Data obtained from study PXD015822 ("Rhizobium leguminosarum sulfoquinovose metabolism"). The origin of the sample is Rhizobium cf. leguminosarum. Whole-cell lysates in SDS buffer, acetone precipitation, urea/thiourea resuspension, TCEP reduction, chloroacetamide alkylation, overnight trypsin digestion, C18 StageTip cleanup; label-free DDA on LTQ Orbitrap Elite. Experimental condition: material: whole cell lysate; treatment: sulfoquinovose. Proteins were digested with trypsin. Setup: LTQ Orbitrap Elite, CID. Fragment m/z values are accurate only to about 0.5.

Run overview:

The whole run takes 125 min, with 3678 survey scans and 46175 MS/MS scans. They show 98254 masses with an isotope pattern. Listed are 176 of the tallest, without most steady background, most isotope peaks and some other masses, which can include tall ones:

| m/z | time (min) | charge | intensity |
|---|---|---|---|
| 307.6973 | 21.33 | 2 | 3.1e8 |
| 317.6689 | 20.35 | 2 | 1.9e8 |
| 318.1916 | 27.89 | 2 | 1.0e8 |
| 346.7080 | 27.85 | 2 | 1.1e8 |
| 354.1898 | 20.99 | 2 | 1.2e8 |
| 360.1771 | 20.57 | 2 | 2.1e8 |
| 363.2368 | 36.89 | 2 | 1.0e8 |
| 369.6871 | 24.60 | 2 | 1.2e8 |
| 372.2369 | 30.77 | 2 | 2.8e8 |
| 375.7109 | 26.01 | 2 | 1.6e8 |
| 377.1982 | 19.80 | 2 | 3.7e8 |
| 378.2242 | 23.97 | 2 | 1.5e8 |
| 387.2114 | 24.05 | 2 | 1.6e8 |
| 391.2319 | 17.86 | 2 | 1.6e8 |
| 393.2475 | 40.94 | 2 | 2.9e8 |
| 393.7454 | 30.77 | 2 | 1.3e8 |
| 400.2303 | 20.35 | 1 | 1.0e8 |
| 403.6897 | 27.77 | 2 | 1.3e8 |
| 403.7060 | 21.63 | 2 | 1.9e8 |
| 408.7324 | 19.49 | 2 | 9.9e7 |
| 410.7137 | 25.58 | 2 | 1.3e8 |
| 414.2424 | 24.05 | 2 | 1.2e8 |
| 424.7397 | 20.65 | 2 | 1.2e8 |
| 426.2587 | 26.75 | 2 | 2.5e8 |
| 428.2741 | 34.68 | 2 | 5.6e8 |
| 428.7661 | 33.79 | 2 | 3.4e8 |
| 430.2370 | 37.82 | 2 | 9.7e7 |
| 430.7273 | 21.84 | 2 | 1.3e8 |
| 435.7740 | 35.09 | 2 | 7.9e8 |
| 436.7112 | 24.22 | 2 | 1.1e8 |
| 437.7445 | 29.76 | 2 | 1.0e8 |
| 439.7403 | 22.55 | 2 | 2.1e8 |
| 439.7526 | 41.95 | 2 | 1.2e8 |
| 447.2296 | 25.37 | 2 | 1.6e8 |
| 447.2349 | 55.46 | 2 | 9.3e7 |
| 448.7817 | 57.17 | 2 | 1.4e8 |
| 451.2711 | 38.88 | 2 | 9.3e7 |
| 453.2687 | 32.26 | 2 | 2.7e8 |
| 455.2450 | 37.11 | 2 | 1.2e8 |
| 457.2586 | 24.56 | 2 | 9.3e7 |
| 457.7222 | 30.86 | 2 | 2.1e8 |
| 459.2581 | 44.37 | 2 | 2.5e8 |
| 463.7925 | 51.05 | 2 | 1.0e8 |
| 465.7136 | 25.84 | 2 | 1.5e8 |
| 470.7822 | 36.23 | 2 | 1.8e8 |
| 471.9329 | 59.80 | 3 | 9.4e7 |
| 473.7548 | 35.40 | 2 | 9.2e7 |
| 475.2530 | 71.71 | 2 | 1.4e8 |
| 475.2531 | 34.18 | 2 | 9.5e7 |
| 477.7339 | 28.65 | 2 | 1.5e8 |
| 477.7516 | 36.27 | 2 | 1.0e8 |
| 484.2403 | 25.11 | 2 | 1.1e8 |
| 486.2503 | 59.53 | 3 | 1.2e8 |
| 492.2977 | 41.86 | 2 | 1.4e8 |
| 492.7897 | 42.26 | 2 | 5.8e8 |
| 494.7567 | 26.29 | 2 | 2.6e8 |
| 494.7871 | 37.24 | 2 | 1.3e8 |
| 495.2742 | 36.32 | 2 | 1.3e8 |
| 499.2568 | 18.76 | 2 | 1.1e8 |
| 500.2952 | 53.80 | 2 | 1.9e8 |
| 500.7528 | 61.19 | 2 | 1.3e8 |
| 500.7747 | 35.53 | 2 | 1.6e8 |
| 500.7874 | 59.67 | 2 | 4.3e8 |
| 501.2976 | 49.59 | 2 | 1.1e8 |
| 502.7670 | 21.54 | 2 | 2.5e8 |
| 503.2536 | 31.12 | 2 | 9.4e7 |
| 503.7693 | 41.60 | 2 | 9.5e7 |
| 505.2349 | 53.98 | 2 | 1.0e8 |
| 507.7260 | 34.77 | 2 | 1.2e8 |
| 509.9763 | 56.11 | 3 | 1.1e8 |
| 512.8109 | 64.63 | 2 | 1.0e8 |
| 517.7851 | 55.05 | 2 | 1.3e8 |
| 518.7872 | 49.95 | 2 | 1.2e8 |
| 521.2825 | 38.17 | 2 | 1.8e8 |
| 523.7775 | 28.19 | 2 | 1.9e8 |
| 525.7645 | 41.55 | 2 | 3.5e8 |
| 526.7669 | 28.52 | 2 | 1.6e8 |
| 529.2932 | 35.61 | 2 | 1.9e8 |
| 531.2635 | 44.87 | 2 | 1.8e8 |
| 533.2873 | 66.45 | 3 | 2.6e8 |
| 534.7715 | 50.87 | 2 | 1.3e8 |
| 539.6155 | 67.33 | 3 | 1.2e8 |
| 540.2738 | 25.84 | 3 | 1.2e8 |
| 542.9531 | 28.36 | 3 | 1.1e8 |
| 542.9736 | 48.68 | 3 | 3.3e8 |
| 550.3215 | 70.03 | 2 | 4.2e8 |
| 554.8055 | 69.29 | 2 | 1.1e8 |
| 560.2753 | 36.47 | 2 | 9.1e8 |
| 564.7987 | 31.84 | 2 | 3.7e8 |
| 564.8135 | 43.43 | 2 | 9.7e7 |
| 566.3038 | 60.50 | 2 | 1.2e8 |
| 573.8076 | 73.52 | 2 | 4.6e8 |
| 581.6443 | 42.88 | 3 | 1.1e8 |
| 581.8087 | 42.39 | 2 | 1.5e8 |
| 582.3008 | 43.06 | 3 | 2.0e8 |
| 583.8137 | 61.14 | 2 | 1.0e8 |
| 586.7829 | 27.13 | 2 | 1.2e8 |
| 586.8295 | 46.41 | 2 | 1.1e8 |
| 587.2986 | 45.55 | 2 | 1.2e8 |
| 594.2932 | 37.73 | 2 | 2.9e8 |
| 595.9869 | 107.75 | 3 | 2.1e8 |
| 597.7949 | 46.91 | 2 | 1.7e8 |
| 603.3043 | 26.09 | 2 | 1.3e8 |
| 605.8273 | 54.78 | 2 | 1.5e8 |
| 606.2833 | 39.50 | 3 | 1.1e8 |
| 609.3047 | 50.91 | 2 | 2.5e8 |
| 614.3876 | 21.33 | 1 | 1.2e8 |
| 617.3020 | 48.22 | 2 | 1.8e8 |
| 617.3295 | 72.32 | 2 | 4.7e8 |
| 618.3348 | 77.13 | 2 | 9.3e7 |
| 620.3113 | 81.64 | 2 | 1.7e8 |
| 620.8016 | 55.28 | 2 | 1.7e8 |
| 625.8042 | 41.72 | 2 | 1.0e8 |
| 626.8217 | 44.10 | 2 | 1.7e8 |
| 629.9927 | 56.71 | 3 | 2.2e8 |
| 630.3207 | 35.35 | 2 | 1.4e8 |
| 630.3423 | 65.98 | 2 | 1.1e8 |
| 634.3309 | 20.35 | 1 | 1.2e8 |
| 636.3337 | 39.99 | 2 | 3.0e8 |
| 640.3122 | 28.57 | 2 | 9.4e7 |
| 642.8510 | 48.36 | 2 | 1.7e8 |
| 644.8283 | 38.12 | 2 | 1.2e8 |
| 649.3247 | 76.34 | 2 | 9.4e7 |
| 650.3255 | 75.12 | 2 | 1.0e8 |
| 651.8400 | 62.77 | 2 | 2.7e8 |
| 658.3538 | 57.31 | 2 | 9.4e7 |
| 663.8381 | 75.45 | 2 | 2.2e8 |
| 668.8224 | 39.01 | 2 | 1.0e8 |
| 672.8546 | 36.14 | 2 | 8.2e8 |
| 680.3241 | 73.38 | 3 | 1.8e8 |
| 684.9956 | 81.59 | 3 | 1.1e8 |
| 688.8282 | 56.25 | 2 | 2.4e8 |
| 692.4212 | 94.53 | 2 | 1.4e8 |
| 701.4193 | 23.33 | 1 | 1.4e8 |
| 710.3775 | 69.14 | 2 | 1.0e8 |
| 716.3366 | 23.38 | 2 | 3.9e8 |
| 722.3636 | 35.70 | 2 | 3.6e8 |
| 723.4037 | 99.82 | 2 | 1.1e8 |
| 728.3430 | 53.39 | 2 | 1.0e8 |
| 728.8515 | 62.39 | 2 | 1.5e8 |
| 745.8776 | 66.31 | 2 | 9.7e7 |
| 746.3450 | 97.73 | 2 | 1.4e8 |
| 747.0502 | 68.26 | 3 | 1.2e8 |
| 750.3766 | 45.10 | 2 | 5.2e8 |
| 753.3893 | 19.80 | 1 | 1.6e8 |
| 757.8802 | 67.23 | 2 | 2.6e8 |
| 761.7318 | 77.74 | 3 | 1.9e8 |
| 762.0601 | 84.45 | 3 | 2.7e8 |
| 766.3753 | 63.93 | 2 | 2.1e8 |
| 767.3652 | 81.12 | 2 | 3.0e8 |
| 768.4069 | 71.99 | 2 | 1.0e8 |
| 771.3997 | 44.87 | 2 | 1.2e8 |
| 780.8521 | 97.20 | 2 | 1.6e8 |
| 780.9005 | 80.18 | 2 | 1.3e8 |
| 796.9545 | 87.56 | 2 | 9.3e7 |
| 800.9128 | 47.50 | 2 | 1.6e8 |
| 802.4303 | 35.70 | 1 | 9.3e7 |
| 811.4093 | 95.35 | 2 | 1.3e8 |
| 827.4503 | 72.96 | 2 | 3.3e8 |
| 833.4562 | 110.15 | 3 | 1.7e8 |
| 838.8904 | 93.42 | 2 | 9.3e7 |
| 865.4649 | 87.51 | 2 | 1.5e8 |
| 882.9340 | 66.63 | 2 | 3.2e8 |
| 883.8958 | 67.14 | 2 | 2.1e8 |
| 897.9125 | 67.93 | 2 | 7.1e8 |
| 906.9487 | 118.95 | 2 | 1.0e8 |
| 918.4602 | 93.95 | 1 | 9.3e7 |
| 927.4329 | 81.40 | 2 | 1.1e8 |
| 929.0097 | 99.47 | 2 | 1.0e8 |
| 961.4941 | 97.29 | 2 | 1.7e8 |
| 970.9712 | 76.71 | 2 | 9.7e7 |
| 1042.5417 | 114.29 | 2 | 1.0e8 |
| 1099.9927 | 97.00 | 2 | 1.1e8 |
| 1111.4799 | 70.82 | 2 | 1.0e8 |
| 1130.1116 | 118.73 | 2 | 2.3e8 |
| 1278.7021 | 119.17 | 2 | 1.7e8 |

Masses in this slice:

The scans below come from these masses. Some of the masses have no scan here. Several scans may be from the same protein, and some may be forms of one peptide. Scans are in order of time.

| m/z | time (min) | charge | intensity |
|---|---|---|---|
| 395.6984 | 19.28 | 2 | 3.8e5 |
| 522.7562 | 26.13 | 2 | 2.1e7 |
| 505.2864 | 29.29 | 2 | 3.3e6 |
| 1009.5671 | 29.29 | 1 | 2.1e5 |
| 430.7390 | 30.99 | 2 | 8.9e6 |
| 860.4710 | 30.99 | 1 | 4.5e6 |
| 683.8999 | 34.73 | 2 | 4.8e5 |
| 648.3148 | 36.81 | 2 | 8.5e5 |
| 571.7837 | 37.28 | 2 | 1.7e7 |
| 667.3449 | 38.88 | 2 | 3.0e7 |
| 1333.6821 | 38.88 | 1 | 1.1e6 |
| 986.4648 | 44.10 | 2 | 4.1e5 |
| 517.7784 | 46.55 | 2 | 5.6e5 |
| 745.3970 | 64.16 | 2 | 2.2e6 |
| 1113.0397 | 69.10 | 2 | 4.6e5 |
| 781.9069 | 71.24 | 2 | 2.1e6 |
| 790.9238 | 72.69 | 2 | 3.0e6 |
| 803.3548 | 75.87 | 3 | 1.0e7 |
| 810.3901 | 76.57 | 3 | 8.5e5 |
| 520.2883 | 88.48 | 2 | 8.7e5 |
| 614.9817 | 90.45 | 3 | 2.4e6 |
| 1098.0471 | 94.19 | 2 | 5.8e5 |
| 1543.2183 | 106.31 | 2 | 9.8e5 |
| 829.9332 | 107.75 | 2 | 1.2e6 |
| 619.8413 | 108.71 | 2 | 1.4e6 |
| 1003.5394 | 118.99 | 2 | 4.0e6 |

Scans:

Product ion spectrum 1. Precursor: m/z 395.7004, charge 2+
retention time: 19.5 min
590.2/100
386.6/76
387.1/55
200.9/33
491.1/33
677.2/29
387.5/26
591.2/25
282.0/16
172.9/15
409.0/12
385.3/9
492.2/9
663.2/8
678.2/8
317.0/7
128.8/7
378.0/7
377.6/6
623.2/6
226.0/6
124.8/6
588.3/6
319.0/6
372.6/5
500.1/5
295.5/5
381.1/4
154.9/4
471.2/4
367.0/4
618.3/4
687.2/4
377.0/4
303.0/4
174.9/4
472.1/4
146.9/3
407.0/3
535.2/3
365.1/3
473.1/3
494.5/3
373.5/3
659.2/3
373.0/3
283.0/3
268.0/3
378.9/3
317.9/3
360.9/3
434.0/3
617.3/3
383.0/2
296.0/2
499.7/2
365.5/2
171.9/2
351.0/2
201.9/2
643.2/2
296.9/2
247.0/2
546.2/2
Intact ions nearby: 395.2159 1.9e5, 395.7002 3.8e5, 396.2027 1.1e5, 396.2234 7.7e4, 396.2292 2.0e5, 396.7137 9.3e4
Possible sequences:
  LSVGDGDK - 90%
From: Probable transcriptional regulatory protein HFO42_17835 (HFO42_17835, A0AAJ1AA68, Rhizobium leguminosarum)
Fragment assignments: 319.0 y3, 434.0 y4, 491.1 y5, 590.2 y6, 677.2 y7, 200.9 b2, 659.2 y7-H2O, 282.0 b3-H2O, 172.9 a2, 386.6 precursor-H2O++, 492.2 y5 M+1, 591.2 y6 M+1, 678.2 y7 M+1

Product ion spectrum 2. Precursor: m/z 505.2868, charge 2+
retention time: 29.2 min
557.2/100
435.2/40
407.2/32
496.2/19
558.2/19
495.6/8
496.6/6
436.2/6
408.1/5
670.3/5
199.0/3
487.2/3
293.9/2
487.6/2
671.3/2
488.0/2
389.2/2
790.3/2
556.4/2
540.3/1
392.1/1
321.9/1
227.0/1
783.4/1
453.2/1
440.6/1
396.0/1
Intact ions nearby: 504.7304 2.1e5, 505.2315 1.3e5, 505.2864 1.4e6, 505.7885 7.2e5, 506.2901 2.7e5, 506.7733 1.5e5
Possible sequences:
  EPIIPAGANK - 90%
From: NADH-quinone oxidoreductase subunit H (nuoH, B5ZYM1, Rhizobium leguminosarum)
Fragment assignments: 389.2 y4, 557.2 y6, 670.3 y7, 227.0 b2, 453.2 b4, 435.2 b4-H2O, 199.0 a2, 496.2 precursor-H2O++, 558.2 y6 M+1, 671.3 y7 M+1

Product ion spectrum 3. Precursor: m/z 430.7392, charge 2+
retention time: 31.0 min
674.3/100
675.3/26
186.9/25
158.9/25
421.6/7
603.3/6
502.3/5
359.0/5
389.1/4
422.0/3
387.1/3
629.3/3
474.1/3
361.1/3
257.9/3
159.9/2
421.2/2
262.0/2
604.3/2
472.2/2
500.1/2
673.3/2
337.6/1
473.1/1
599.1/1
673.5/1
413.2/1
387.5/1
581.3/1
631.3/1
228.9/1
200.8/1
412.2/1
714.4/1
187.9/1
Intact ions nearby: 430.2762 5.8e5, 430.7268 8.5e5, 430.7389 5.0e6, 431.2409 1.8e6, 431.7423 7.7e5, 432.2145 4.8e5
Possible sequences:
  SVAELVDK - 99%
From: Electron transfer flavoprotein subunit beta (FHS25_003750, A0ABR6GAG2, Rhizobium laguerreae)
Fragment assignments: 262.0 y2, 361.1 y3, 474.1 y4, 603.3 y5, 674.3 y6, 186.9 b2, 257.9 b3, 387.1 b4, 158.9 a2, 421.6 precursor-H2O++, 604.3 y5 M+1, 675.3 y6 M+1

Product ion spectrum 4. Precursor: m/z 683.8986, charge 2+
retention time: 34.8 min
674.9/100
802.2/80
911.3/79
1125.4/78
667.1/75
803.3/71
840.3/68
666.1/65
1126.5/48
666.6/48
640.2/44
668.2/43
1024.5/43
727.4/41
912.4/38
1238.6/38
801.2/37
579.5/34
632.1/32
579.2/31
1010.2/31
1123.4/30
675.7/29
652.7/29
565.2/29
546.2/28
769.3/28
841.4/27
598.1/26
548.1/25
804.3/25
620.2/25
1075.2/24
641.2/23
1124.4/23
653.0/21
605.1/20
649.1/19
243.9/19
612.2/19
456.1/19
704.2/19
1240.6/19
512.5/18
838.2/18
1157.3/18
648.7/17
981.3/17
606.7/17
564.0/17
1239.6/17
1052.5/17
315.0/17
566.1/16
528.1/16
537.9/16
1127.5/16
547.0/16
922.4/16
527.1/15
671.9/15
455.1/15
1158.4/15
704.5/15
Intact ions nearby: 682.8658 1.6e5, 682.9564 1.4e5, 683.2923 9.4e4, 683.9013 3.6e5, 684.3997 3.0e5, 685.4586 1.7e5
Possible sequences:
  KITIAAEPVEAPK - 99%
From: Hsp20 family protein (GUK36_25090, A0A6P0DMA1, Rhizobium leguminosarum)
Fragment assignments: 243.9 y2, 640.2 y6, 769.3 y7, 840.3 y8, 911.3 y9, 1024.5 y10, 1125.4 y11, 1238.6 y12, 456.1 b4, 527.1 b5, 598.1 b6, 727.4 b7, 1052.5 b10, 1123.4 b11, 315.0 y3 or a3, 674.9 precursor-H2O++, 641.2 y6 M+1, 841.4 y8 M+1, 912.4 y9 M+1, 1124.4 b11 M+1, 1126.5 y11 M+1, 1239.6 y12 M+1

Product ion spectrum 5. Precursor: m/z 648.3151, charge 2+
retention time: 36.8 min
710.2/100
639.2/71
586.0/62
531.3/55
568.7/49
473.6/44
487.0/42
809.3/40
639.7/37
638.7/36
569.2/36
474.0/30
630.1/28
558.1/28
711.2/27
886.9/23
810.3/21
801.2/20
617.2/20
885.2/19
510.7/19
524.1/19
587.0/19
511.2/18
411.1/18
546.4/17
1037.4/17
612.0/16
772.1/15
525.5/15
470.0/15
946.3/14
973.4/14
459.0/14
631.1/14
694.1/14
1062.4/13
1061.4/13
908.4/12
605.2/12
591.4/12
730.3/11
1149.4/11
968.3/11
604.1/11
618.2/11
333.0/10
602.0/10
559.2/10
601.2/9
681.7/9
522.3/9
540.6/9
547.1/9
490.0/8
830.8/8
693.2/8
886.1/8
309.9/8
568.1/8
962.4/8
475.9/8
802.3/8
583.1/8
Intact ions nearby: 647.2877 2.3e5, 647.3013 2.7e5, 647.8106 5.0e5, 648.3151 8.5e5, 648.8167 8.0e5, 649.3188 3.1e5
Possible sequences:
  SFDHVGEITYK - 99%
From: Probable transcriptional regulatory protein HFO42_17835 (HFO42_17835, A0AAJ1AA68, Rhizobium leguminosarum)
Fragment assignments: 309.9 y2, 411.1 y3, 524.1 y4, 710.2 y6, 809.3 y7, 946.3 y8, 473.6 y8++, 1061.4 y9, 531.3 y9++, 487.0 b4, 586.0 b5, 772.1 b7, 885.2 b8, 1149.4 b10, 693.2 y6-NH3, 568.1 b5-H2O, 968.3 b9-H2O, 459.0 a4, 558.1 a5, 639.2 precursor-H2O++, 587.0 b5 M+1, 711.2 y6 M+1, 810.3 y7 M+1, 886.1 b8 M+1

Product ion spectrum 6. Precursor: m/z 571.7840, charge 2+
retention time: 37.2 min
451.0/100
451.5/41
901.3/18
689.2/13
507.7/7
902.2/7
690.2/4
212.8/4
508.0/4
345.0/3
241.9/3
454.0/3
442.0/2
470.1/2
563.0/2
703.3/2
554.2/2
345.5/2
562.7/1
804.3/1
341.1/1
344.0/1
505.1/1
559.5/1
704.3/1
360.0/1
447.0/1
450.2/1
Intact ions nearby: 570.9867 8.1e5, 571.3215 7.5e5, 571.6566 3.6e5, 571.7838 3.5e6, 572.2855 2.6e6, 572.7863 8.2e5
Possible sequences:
  AGLPDPTMNAR - 99%
From: Probable transcriptional regulatory protein HFO42_17835 (HFO42_17835, A0AAJ1AA68, Rhizobium leguminosarum)
Fragment assignments: 360.0 y3, 689.2 y6, 345.0 y6++, 901.3 y8, 451.0 y8++, 507.7 y9++, 241.9 b3, 454.0 b5, 690.2 y6 M+1, 902.2 y8 M+1

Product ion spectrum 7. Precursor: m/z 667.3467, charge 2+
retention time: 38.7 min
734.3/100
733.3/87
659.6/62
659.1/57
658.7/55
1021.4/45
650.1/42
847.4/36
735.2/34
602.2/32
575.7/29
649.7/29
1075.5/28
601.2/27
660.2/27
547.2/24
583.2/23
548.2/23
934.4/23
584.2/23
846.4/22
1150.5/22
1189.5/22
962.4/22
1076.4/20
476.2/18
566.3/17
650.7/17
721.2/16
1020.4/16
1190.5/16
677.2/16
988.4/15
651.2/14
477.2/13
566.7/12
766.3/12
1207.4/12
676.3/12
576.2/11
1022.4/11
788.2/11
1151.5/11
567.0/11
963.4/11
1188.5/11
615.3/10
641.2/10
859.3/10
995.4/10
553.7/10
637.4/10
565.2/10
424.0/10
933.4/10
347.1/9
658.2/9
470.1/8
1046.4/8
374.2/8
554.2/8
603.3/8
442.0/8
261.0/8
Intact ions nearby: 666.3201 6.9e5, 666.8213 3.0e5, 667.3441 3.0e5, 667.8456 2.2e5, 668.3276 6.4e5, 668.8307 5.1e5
Possible sequences:
  ALESSLGEAETVK - 99%
From: Probable transcriptional regulatory protein HFO42_17835 (HFO42_17835, A0AAJ1AA68, Rhizobium leguminosarum)
Fragment assignments: 347.1 y3, 476.2 y4, 547.2 y5, 676.3 y6, 733.3 y7, 846.4 y8, 933.4 y9, 1020.4 y10, 601.2 b6, 470.1 b5-H2O, 583.2 b6-H2O, 658.7 precursor-H2O++

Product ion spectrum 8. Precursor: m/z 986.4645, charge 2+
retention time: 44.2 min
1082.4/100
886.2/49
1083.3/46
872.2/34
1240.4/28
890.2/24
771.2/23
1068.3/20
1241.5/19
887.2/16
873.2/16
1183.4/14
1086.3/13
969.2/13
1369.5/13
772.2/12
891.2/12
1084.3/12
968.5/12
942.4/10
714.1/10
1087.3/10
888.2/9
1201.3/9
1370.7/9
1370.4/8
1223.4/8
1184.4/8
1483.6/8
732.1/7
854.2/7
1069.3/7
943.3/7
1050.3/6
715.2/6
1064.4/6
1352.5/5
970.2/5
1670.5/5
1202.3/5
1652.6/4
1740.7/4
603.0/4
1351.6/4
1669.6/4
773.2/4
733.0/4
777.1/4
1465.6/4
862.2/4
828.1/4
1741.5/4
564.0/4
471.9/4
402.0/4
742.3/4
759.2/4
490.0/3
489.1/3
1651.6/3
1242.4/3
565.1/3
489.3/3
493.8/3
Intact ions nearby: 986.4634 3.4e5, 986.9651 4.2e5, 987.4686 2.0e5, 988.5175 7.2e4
Possible sequences: not identified

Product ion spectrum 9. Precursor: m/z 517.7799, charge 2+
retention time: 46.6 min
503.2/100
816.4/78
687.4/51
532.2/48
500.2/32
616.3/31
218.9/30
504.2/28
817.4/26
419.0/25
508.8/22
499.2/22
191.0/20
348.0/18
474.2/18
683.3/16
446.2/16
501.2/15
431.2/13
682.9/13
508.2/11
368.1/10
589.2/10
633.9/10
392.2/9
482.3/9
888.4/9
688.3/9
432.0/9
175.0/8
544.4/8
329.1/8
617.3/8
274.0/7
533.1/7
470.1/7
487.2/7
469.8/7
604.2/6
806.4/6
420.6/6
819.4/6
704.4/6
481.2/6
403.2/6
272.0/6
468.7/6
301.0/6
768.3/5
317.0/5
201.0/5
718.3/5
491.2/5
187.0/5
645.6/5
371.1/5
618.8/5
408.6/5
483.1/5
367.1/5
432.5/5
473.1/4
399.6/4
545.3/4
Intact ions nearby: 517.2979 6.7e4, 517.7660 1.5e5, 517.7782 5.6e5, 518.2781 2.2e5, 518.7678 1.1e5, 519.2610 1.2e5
Possible sequences:
  AFEALGEVAK - 99%
From: Probable transcriptional regulatory protein HFO42_17835 (HFO42_17835, A0AAJ1AA68, Rhizobium leguminosarum)
Fragment assignments: 317.0 y3, 446.2 y4, 503.2 y5, 616.3 y6, 687.4 y7, 816.4 y8, 482.3 y9++, 218.9 b2, 348.0 b3, 419.0 b4, 532.2 b5, 589.2 b6, 718.3 b7, 888.4 b9, 191.0 a2, 508.8 precursor-H2O++, 504.2 y5 M+1, 533.1 b5 M+1, 617.3 y6 M+1, 688.3 y7 M+1

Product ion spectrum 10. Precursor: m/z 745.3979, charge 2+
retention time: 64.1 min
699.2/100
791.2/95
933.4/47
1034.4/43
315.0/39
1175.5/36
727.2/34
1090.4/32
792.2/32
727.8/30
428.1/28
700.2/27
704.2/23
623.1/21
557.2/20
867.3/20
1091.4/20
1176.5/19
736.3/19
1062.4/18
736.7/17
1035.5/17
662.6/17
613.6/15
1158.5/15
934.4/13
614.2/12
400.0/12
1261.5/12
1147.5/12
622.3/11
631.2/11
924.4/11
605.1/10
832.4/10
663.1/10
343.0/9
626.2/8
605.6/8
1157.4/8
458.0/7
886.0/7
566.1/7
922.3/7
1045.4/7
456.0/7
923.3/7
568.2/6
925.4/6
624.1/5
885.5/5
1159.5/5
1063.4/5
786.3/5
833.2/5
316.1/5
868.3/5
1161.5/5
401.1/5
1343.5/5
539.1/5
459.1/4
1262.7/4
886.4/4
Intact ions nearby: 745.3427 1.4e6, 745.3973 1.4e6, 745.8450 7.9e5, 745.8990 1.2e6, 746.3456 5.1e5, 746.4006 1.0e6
Possible sequences:
  VENLTTQFELPAK - 99%
From: Oligopeptide transport system ATP-binding protein (GGE16_003153, A0AAE2MLG7, Rhizobium leguminosarum)
Fragment assignments: 704.2 y6, 832.4 y7, 933.4 y8, 1034.4 y9, 1147.5 y10, 1261.5 y11, 631.2 y11++, 343.0 b3, 456.0 b4, 786.3 b7, 1062.4 b9, 1175.5 b10, 1343.5 b12, 622.3 y11-H2O++, 1045.4 b9-NH3, 1157.4 b10-H2O, 1158.5 b10-NH3, 315.0 a3 or y3, 428.1 y4 or a4, 557.2 y5 or b5, 736.3 precursor-H2O++, 833.2 y7 M+1, 934.4 y8 M+1, 1035.5 y9 M+1, 1063.4 b9 M+1, 1159.5 b10-NH3 M+1, 1176.5 b10 M+1

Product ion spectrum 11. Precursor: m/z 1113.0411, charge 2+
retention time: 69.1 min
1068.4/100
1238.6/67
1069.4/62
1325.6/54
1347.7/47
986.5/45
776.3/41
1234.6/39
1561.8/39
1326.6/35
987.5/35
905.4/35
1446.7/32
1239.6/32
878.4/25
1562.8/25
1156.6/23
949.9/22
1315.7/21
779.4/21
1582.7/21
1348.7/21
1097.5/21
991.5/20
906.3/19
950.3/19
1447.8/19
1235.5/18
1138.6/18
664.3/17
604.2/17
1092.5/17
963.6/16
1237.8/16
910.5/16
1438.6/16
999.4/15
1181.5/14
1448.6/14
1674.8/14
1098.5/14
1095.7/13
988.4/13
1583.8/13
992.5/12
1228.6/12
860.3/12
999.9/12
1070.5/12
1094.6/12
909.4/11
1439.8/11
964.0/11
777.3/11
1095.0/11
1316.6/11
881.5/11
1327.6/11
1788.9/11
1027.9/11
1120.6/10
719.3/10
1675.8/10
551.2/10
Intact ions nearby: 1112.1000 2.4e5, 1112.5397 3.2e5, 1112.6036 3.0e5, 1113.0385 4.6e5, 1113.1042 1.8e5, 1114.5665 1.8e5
Possible sequences:
  ILVSGGDGSISGIYEGDAAASER as its M+1 isotope - 50%
  ILVSGGDGSLSGIYEGDAAASER as its M+1 isotope - 50%
From: YdcF family protein (HLI17_28225, A0A7Y2R9Z8, Rhizobium laguerreae)
Fragment assignments (top candidate): 604.2 y6, 719.3 y7, 776.3 y8, 905.4 y9, 1068.4 y10, 1181.5 y11, 1238.6 y12, 1325.6 y13, 1438.6 y14, 1582.7 y16, 949.9 y20++, 999.4 y21++, 986.5 b11, 1156.6 b13, 881.5 b10-H2O, 1138.6 b13-H2O, 777.3 y8 M+1, 906.3 y9 M+1, 987.5 b11 M+1, 1069.4 y10 M+1, 1239.6 y12 M+1, 1326.6 y13 M+1, 1439.8 y14 M+1, 1583.8 y16 M+1

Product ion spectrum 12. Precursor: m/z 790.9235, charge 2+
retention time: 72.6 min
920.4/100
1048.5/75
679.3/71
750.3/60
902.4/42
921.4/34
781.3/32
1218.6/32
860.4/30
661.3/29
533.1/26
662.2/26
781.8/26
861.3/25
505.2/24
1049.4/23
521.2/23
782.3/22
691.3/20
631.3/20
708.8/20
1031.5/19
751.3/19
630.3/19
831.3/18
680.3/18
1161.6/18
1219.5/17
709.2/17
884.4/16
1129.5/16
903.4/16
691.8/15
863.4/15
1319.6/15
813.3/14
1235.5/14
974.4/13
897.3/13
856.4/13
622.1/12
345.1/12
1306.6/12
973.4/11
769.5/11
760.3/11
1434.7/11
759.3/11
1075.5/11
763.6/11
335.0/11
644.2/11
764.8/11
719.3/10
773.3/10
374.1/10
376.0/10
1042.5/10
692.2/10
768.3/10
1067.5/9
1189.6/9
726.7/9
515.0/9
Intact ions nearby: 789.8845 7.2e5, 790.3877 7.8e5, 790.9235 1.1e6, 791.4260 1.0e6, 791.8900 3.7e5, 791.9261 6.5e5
Possible sequences:
  AGAYGIQGLAGTFVQK - 99%
From: dTTP/UTP pyrophosphatase (A4U53_17660, A0A179BV05, Rhizobium leguminosarum)
Fragment assignments: 374.1 y3, 521.2 y4, 679.3 y6, 750.3 y7, 863.4 y8, 920.4 y9, 1048.5 y10, 1161.6 y11, 1218.6 y12, 691.3 y13++, 533.1 b6, 661.3 b7, 831.3 b9, 902.4 b10, 1306.6 b14, 1031.5 y10-NH3, 345.1 b4-H2O, 644.2 b7-NH3, 813.3 b9-H2O, 884.4 b10-H2O, 335.0 a4, 505.2 a6, 1434.7 b15 or y14-H2O, 781.8 precursor-H2O++, 680.3 y6 M+1, 751.3 y7 M+1, 921.4 y9 M+1, 1049.4 y10 M+1, 1219.5 y12 M+1

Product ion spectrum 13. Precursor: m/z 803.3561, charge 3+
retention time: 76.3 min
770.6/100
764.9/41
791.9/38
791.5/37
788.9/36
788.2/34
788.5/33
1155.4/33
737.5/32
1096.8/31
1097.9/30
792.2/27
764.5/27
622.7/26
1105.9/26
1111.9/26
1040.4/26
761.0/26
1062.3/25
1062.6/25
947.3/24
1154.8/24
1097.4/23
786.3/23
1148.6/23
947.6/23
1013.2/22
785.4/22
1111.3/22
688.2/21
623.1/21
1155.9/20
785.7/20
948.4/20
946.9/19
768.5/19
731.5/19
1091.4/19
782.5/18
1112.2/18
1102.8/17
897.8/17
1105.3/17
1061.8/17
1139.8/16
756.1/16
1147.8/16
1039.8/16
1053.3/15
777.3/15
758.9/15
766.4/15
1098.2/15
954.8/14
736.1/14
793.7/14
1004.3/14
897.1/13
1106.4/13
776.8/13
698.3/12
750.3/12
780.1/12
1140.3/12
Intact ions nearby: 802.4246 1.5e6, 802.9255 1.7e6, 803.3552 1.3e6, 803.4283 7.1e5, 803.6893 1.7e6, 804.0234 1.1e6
Possible sequences: no reliable match

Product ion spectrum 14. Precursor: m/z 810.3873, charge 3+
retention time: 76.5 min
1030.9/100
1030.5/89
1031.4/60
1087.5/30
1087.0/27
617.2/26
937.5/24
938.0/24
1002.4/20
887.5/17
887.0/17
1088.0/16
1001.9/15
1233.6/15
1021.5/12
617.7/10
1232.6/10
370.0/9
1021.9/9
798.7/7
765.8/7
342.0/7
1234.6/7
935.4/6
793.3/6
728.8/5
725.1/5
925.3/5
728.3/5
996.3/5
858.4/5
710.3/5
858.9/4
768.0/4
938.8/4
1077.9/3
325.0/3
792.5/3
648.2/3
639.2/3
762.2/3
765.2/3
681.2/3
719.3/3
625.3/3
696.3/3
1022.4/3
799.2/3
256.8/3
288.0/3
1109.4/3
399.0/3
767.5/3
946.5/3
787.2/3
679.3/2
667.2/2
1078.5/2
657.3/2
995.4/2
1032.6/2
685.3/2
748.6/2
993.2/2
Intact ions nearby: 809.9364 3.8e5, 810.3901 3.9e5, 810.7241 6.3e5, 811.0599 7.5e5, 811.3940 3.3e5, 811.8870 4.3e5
Possible sequences:
  AGGALGETGSVSFSFDHVGEITYK - 90%
From: Probable transcriptional regulatory protein HFO42_17835 (HFO42_17835, A0AAJ1AA68, Rhizobium leguminosarum)
Fragment assignments: 710.3 y6, 946.5 y8, 858.4 y15++, 887.0 y16++, 937.5 y17++, 1002.4 y18++, 1030.9 y19++, 1087.5 y20++, 370.0 b5, 657.3 b8, 1021.5 y19-H2O++, 696.3 b9-H2O

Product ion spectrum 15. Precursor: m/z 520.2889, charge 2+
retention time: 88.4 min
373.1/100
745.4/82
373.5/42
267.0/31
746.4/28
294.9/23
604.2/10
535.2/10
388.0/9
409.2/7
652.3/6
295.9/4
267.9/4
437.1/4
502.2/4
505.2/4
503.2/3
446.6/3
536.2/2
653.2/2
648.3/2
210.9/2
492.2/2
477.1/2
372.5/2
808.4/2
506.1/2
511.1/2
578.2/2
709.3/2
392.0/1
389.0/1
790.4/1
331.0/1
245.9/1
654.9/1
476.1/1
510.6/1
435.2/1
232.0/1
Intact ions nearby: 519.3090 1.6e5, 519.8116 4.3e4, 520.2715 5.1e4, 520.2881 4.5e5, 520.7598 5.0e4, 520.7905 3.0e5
Possible sequences:
  FFPLFGVGR - 99%
From: YdcF family protein (HLI17_28225, A0A7Y2R9Z8, Rhizobium laguerreae)
Fragment assignments: 388.0 y4, 535.2 y5, 745.4 y7, 373.1 y7++, 446.6 y8++, 294.9 b2, 505.2 b4, 652.3 b5, 267.0 a2, 389.0 y4 M+1, 536.2 y5 M+1, 653.2 b5 M+1, 746.4 y7 M+1

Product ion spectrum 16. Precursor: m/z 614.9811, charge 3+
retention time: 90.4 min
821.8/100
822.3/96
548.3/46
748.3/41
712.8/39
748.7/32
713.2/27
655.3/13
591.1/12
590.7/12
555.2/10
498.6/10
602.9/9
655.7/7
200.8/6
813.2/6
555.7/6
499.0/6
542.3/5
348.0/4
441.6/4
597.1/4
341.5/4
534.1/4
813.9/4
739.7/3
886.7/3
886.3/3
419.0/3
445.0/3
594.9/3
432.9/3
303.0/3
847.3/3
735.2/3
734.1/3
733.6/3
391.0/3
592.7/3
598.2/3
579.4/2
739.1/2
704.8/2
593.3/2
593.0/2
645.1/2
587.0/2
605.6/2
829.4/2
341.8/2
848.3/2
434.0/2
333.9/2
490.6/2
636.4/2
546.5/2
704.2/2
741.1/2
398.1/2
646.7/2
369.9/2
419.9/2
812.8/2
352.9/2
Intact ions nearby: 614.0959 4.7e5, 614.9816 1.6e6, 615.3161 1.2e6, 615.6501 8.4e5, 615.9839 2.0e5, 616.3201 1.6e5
Possible sequences:
  AEFADEALNSLHLLSGR - 99%
From: dTTP/UTP pyrophosphatase (A4U53_17660, A0A179BV05, Rhizobium leguminosarum)
Fragment assignments: 441.6 y8++, 498.6 y9++, 555.2 y10++, 590.7 y11++, 655.3 y12++, 712.8 y13++, 748.3 y14++, 821.8 y15++, 548.3 y15+++, 886.3 y16++, 348.0 b3, 419.0 b4, 534.1 b5, 734.1 b7, 847.3 b8, 645.1 b6-H2O

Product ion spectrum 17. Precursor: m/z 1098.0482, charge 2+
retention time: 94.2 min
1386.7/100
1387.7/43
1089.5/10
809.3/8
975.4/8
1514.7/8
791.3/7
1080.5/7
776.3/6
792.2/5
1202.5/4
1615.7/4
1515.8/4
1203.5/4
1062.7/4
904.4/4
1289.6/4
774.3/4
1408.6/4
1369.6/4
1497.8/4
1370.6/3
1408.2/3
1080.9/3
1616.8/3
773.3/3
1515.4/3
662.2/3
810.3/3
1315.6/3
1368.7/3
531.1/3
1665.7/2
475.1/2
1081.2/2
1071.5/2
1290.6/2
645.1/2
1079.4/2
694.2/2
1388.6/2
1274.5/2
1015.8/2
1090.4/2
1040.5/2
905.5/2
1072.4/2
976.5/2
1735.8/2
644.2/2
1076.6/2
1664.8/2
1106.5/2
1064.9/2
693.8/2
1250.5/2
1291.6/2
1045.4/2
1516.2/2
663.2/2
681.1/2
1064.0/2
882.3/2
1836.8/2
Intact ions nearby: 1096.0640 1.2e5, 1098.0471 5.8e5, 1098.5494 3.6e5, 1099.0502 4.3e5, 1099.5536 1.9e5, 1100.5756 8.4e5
Possible sequences:
  LGFDFTQPSLNAQNMATAIR - 99%
From: YdcF family protein (HLI17_28225, A0A7Y2R9Z8, Rhizobium laguerreae)
Fragment assignments: 531.1 y5, 662.2 y6, 776.3 y7, 904.4 y8, 1289.6 y12, 1386.7 y13, 1514.7 y14, 1615.7 y15, 809.3 b7, 1106.5 b10, 1291.6 b12, 1664.8 b15, 1735.8 b16, 1836.8 b17, 1071.5 y10-H2O, 1368.7 y13-H2O, 1369.6 y13-NH3, 1497.8 y14-NH3, 791.3 b7-H2O, 1274.5 b12-NH3, 975.4 b9-H2O or y9, 810.3 b7 M+1, 905.5 y8 M+1, 1290.6 y12 M+1, 1370.6 y13-NH3 M+1, 1387.7 y13 M+1, 1616.8 y15 M+1

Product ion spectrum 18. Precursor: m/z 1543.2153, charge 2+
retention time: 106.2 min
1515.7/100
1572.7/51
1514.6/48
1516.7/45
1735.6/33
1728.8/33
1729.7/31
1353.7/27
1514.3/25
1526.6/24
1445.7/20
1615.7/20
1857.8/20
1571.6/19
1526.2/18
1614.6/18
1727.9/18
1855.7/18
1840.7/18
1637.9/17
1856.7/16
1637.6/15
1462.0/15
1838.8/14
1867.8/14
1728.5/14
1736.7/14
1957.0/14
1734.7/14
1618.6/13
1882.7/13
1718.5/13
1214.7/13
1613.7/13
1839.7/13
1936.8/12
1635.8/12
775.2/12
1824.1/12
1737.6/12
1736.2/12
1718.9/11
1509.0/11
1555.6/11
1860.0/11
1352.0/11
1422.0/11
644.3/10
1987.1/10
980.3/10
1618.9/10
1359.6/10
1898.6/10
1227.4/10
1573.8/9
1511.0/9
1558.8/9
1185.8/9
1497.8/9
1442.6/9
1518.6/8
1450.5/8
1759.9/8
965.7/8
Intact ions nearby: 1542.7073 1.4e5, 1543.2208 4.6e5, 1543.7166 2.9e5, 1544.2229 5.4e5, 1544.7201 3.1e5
Possible sequences:
  LIDSLEDDDDVQNVYSNFEVSEEVLAK - 60%
  none of these - 40%
From: Probable transcriptional regulatory protein HFO42_17835 (HFO42_17835, A0AAJ1AA68, Rhizobium leguminosarum), if the peptide is right
Fragment assignments: 775.2 y7, 1514.6 y13, 1613.7 y14, 1727.9 y15, 1855.7 y16, 1571.6 b14, 1734.7 b15, 1838.8 y16-NH3, 1936.8 y17-H2O, 1839.7 y16-NH3 M+1, 1856.7 y16 M+1

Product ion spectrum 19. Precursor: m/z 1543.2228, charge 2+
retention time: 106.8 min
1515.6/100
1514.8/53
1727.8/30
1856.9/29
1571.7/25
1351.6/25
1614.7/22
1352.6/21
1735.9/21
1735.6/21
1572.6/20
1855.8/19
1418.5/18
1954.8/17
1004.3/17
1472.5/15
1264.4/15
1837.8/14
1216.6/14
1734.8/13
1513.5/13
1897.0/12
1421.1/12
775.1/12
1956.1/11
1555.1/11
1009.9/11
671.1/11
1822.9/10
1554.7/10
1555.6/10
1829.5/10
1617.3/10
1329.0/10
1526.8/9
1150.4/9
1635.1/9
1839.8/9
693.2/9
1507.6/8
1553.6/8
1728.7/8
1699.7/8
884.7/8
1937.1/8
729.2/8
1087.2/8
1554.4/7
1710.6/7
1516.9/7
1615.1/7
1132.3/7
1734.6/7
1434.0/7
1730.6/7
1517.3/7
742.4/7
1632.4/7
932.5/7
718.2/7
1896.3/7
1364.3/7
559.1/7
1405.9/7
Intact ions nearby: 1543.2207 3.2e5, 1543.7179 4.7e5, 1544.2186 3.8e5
Possible sequences:
  LIDSLEDDDDVQNVYSNFEVSEEVLAK - 90%
From: Probable transcriptional regulatory protein HFO42_17835 (HFO42_17835, A0AAJ1AA68, Rhizobium leguminosarum)
Fragment assignments: 559.1 y5, 775.1 y7, 1150.4 y10, 1264.4 y11, 1351.6 y12, 1514.8 y13, 1727.8 y15, 1855.8 y16, 1954.8 y17, 1329.0 y23++, 671.1 b6, 1472.5 b13, 1571.7 b14, 1734.8 b15, 1710.6 y15-NH3, 1837.8 y16-H2O, 1421.1 y25-H2O++, 1553.6 b14-H2O, 1554.7 b14-NH3, 1352.6 y12 M+1, 1554.4 b14-H2O M+1, 1572.6 b14 M+1, 1728.7 y15 M+1

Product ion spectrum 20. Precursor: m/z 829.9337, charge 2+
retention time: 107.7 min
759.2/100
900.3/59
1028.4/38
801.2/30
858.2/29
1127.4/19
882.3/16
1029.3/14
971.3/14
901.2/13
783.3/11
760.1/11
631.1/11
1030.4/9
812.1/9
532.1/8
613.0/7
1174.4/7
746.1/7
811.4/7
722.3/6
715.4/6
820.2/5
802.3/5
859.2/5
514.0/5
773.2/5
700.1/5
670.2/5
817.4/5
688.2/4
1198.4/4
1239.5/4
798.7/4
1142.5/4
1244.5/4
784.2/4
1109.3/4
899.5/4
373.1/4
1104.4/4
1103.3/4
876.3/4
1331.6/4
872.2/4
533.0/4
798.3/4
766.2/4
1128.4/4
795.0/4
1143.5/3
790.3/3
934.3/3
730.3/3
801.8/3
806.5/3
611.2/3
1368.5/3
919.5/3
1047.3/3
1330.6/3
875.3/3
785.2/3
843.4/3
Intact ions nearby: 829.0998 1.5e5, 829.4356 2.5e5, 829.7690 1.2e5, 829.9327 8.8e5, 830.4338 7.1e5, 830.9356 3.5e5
Possible sequences:
  DIMTAVGLVPEMINR - 99%
From: a variant or close relative of Oligopeptide transport system ATP-binding protein (GGE16_003153, A0AAE2MLG7, Rhizobium leguminosarum)
Fragment assignments: 759.2 y6, 858.2 y7, 971.3 y8, 1028.4 y9, 1127.4 y10, 1198.4 y11, 532.1 b5, 631.1 b6, 688.2 b7, 801.2 b8, 900.3 b9, 514.0 b5-H2O, 613.0 b6-H2O, 670.2 b7-H2O, 783.3 b8-H2O, 882.3 b9-H2O, 1239.5 b12-H2O, 773.2 a8, 760.1 y6 M+1, 784.2 b8-H2O M+1, 859.2 y7 M+1, 901.2 b9 M+1, 1029.3 y9 M+1, 1128.4 y10 M+1

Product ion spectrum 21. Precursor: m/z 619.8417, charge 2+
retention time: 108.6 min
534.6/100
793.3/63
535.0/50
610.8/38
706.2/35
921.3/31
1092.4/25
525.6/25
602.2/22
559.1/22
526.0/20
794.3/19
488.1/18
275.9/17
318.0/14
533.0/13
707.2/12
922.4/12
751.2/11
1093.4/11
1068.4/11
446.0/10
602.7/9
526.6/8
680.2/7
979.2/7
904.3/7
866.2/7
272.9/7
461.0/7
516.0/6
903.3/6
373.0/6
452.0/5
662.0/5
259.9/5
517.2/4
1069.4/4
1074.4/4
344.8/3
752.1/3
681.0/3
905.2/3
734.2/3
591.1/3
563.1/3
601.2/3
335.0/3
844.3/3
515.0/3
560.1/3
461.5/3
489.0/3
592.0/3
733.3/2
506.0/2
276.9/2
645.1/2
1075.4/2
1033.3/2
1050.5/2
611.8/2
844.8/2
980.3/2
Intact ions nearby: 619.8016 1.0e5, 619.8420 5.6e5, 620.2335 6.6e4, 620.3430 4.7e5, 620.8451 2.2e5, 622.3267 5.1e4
Possible sequences:
  GLFQSFADLLK - 99%
From: NADH-quinone oxidoreductase subunit H (nuoH, B5ZYM1, Rhizobium leguminosarum)
Fragment assignments: 259.9 y2, 373.0 y3, 488.1 y4, 559.1 y5, 706.2 y6, 793.3 y7, 921.3 y8, 1068.4 y9, 534.6 y9++, 591.1 y10++, 318.0 b3, 446.0 b4, 533.0 b5, 680.2 b6, 751.2 b7, 866.2 b8, 979.2 b9, 1092.4 b10, 903.3 y8-H2O, 904.3 y8-NH3, 525.6 y9-H2O++, 515.0 b5-H2O, 516.0 b5-NH3, 733.3 b7-H2O, 734.2 b7-NH3, 1074.4 b10-H2O, 610.8 precursor-H2O++, 489.0 y4 M+1, 560.1 y5 M+1, 681.0 b6 M+1, 707.2 y6 M+1, 752.1 b7 M+1, 794.3 y7 M+1, 905.2 y8-NH3 M+1, 922.4 y8 M+1, 980.3 b9 M+1, 1069.4 y9 M+1, 1093.4 b10 M+1

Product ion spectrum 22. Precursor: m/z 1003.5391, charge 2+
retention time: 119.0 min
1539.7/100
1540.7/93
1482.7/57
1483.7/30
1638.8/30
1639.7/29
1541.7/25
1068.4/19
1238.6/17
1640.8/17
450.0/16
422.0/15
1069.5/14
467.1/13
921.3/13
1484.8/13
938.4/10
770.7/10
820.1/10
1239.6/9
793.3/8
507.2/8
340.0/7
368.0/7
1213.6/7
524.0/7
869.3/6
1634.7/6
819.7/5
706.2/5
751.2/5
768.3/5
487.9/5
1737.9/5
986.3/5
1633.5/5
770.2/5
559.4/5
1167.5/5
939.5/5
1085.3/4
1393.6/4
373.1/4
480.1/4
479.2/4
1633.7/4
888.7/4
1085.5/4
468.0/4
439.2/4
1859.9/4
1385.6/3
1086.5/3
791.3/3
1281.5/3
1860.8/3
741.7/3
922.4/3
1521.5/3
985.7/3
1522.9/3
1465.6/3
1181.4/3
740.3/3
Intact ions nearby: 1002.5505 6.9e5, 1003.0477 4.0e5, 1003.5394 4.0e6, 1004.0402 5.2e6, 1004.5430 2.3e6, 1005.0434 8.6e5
Compared with scan 21, the neutral mass is about 767.39 Da heavier. Recurring here: that scan's y3, y5, y6, y7, y8 and y9. Moved by the same mass: scan 21's b3 to 1085.5 (b11 here), b4 to 1213.6 (b12 here), b8 to 1633.7 (b16 here), b10 to 1859.9 (b18 here).
Possible sequences:
  GPNVVGPFGLFQSFADLLK - 99%
From: NADH-quinone oxidoreductase subunit H (nuoH, B5ZYM1, Rhizobium leguminosarum)
Fragment assignments: 373.1 y3, 559.4 y5, 706.2 y6, 793.3 y7, 921.3 y8, 1068.4 y9, 1181.4 y10, 1238.6 y11, 1385.6 y12, 1482.7 y13, 1539.7 y14, 770.7 y14++, 1638.8 y15, 820.1 y15++, 1737.9 y16, 869.3 y16++, 368.0 b4, 467.1 b5, 524.0 b6, 768.3 b8, 938.4 b10, 1085.5 b11, 1213.6 b12, 1633.7 b16, 1859.9 b18, 1465.6 y13-NH3, 450.0 b5-NH3, 507.2 b6-NH3, 751.2 b8-NH3, 340.0 a4, 439.2 a5, 740.3 a8, 468.0 b5 M+1, 922.4 y8 M+1, 939.5 b10 M+1, 1069.5 y9 M+1, 1239.6 y11 M+1, 1483.7 y13 M+1, 1540.7 y14 M+1, 1639.7 y15 M+1, 1860.8 b18 M+1

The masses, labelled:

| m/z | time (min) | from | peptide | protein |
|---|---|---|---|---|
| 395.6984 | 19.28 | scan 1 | LSVGDGDK | Probable transcriptional regulatory protein HFO42_17835 (A0AAJ1AA68) |
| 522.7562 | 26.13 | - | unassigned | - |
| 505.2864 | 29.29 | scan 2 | EPIIPAGANK | nuoH |
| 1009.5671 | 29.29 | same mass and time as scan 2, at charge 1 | EPIIPAGANK | nuoH |
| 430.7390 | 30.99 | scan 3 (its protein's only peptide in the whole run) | SVAELVDK | Electron transfer flavoprotein subunit beta (A0ABR6GAG2) (rests on one peptide) |
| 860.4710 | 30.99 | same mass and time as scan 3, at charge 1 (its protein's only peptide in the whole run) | SVAELVDK | Electron transfer flavoprotein subunit beta (A0ABR6GAG2) (rests on one peptide) |
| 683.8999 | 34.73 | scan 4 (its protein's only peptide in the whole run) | KITIAAEPVEAPK | Hsp20 family protein (A0A6P0DMA1) (rests on one peptide) |
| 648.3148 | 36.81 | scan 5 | SFDHVGEITYK | Probable transcriptional regulatory protein HFO42_17835 (A0AAJ1AA68) |
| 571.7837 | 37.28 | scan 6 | AGLPDPTMNAR | Probable transcriptional regulatory protein HFO42_17835 (A0AAJ1AA68) |
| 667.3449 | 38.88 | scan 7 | ALESSLGEAETVK | Probable transcriptional regulatory protein HFO42_17835 (A0AAJ1AA68) |
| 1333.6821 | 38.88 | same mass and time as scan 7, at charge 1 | ALESSLGEAETVK | Probable transcriptional regulatory protein HFO42_17835 (A0AAJ1AA68) |
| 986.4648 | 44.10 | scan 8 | unassigned | - |
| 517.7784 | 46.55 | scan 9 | AFEALGEVAK | Probable transcriptional regulatory protein HFO42_17835 (A0AAJ1AA68) |
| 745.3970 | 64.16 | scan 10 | VENLTTQFELPAK | Oligopeptide transport system ATP-binding protein (A0AAE2MLG7) |
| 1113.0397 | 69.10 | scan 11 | ILVSGGDGSISGIYEGDAAASER as its M+1 isotope (I or L uncertain) | YdcF family protein (A0A7Y2R9Z8) |
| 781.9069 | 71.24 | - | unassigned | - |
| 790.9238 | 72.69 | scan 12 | AGAYGIQGLAGTFVQK | dTTP/UTP pyrophosphatase (A0A179BV05) |
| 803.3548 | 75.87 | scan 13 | unassigned | - |
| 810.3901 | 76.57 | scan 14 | AGGALGETGSVSFSFDHVGEITYK | Probable transcriptional regulatory protein HFO42_17835 (A0AAJ1AA68) |
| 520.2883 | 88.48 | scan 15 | FFPLFGVGR | YdcF family protein (A0A7Y2R9Z8) |
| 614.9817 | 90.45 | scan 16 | AEFADEALNSLHLLSGR | dTTP/UTP pyrophosphatase (A0A179BV05) |
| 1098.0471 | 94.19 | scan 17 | LGFDFTQPSLNAQNMATAIR | YdcF family protein (A0A7Y2R9Z8) |
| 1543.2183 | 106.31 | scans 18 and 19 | LIDSLEDDDDVQNVYSNFEVSEEVLAK | Probable transcriptional regulatory protein HFO42_17835 (A0AAJ1AA68) |
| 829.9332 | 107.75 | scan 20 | DIMTAVGLVPEMINR | a variant or close relative of Oligopeptide transport system ATP-binding protein (A0AAE2MLG7) |
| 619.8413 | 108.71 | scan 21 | GLFQSFADLLK | nuoH |
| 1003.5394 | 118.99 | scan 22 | GPNVVGPFGLFQSFADLLK | nuoH |

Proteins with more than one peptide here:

- Scans 1, 5, 6, 7, 9, 14 and 19: 7 peptides of Probable transcriptional regulatory protein HFO42_17835 (HFO42_17835, A0AAJ1AA68, Rhizobium leguminosarum). These scans cover residues 38-48, 119-150, 175-197 and 219-245 of its 248 residues. Scan 18 may belong here too.
- Scans 2, 21 and 22: 3 peptides of NADH-quinone oxidoreductase subunit H (nuoH, B5ZYM1, Rhizobium leguminosarum). These scans cover residues 49-67 and 72-81 of its 347 residues.
- Scans 10 and 20: 2 peptides of Oligopeptide transport system ATP-binding protein (GGE16_003153, A0AAE2MLG7, Rhizobium leguminosarum) or of its close relatives.
- Scans 11, 15 and 17: 3 peptides of YdcF family protein (HLI17_28225, A0A7Y2R9Z8, Rhizobium laguerreae). These scans cover residues 123-154 and 223-242 of its 262 residues.
- Scans 12 and 16: 2 peptides of dTTP/UTP pyrophosphatase (A4U53_17660, A0A179BV05, Rhizobium leguminosarum). These scans cover residues 92-108 and 157-172 of its 206 residues.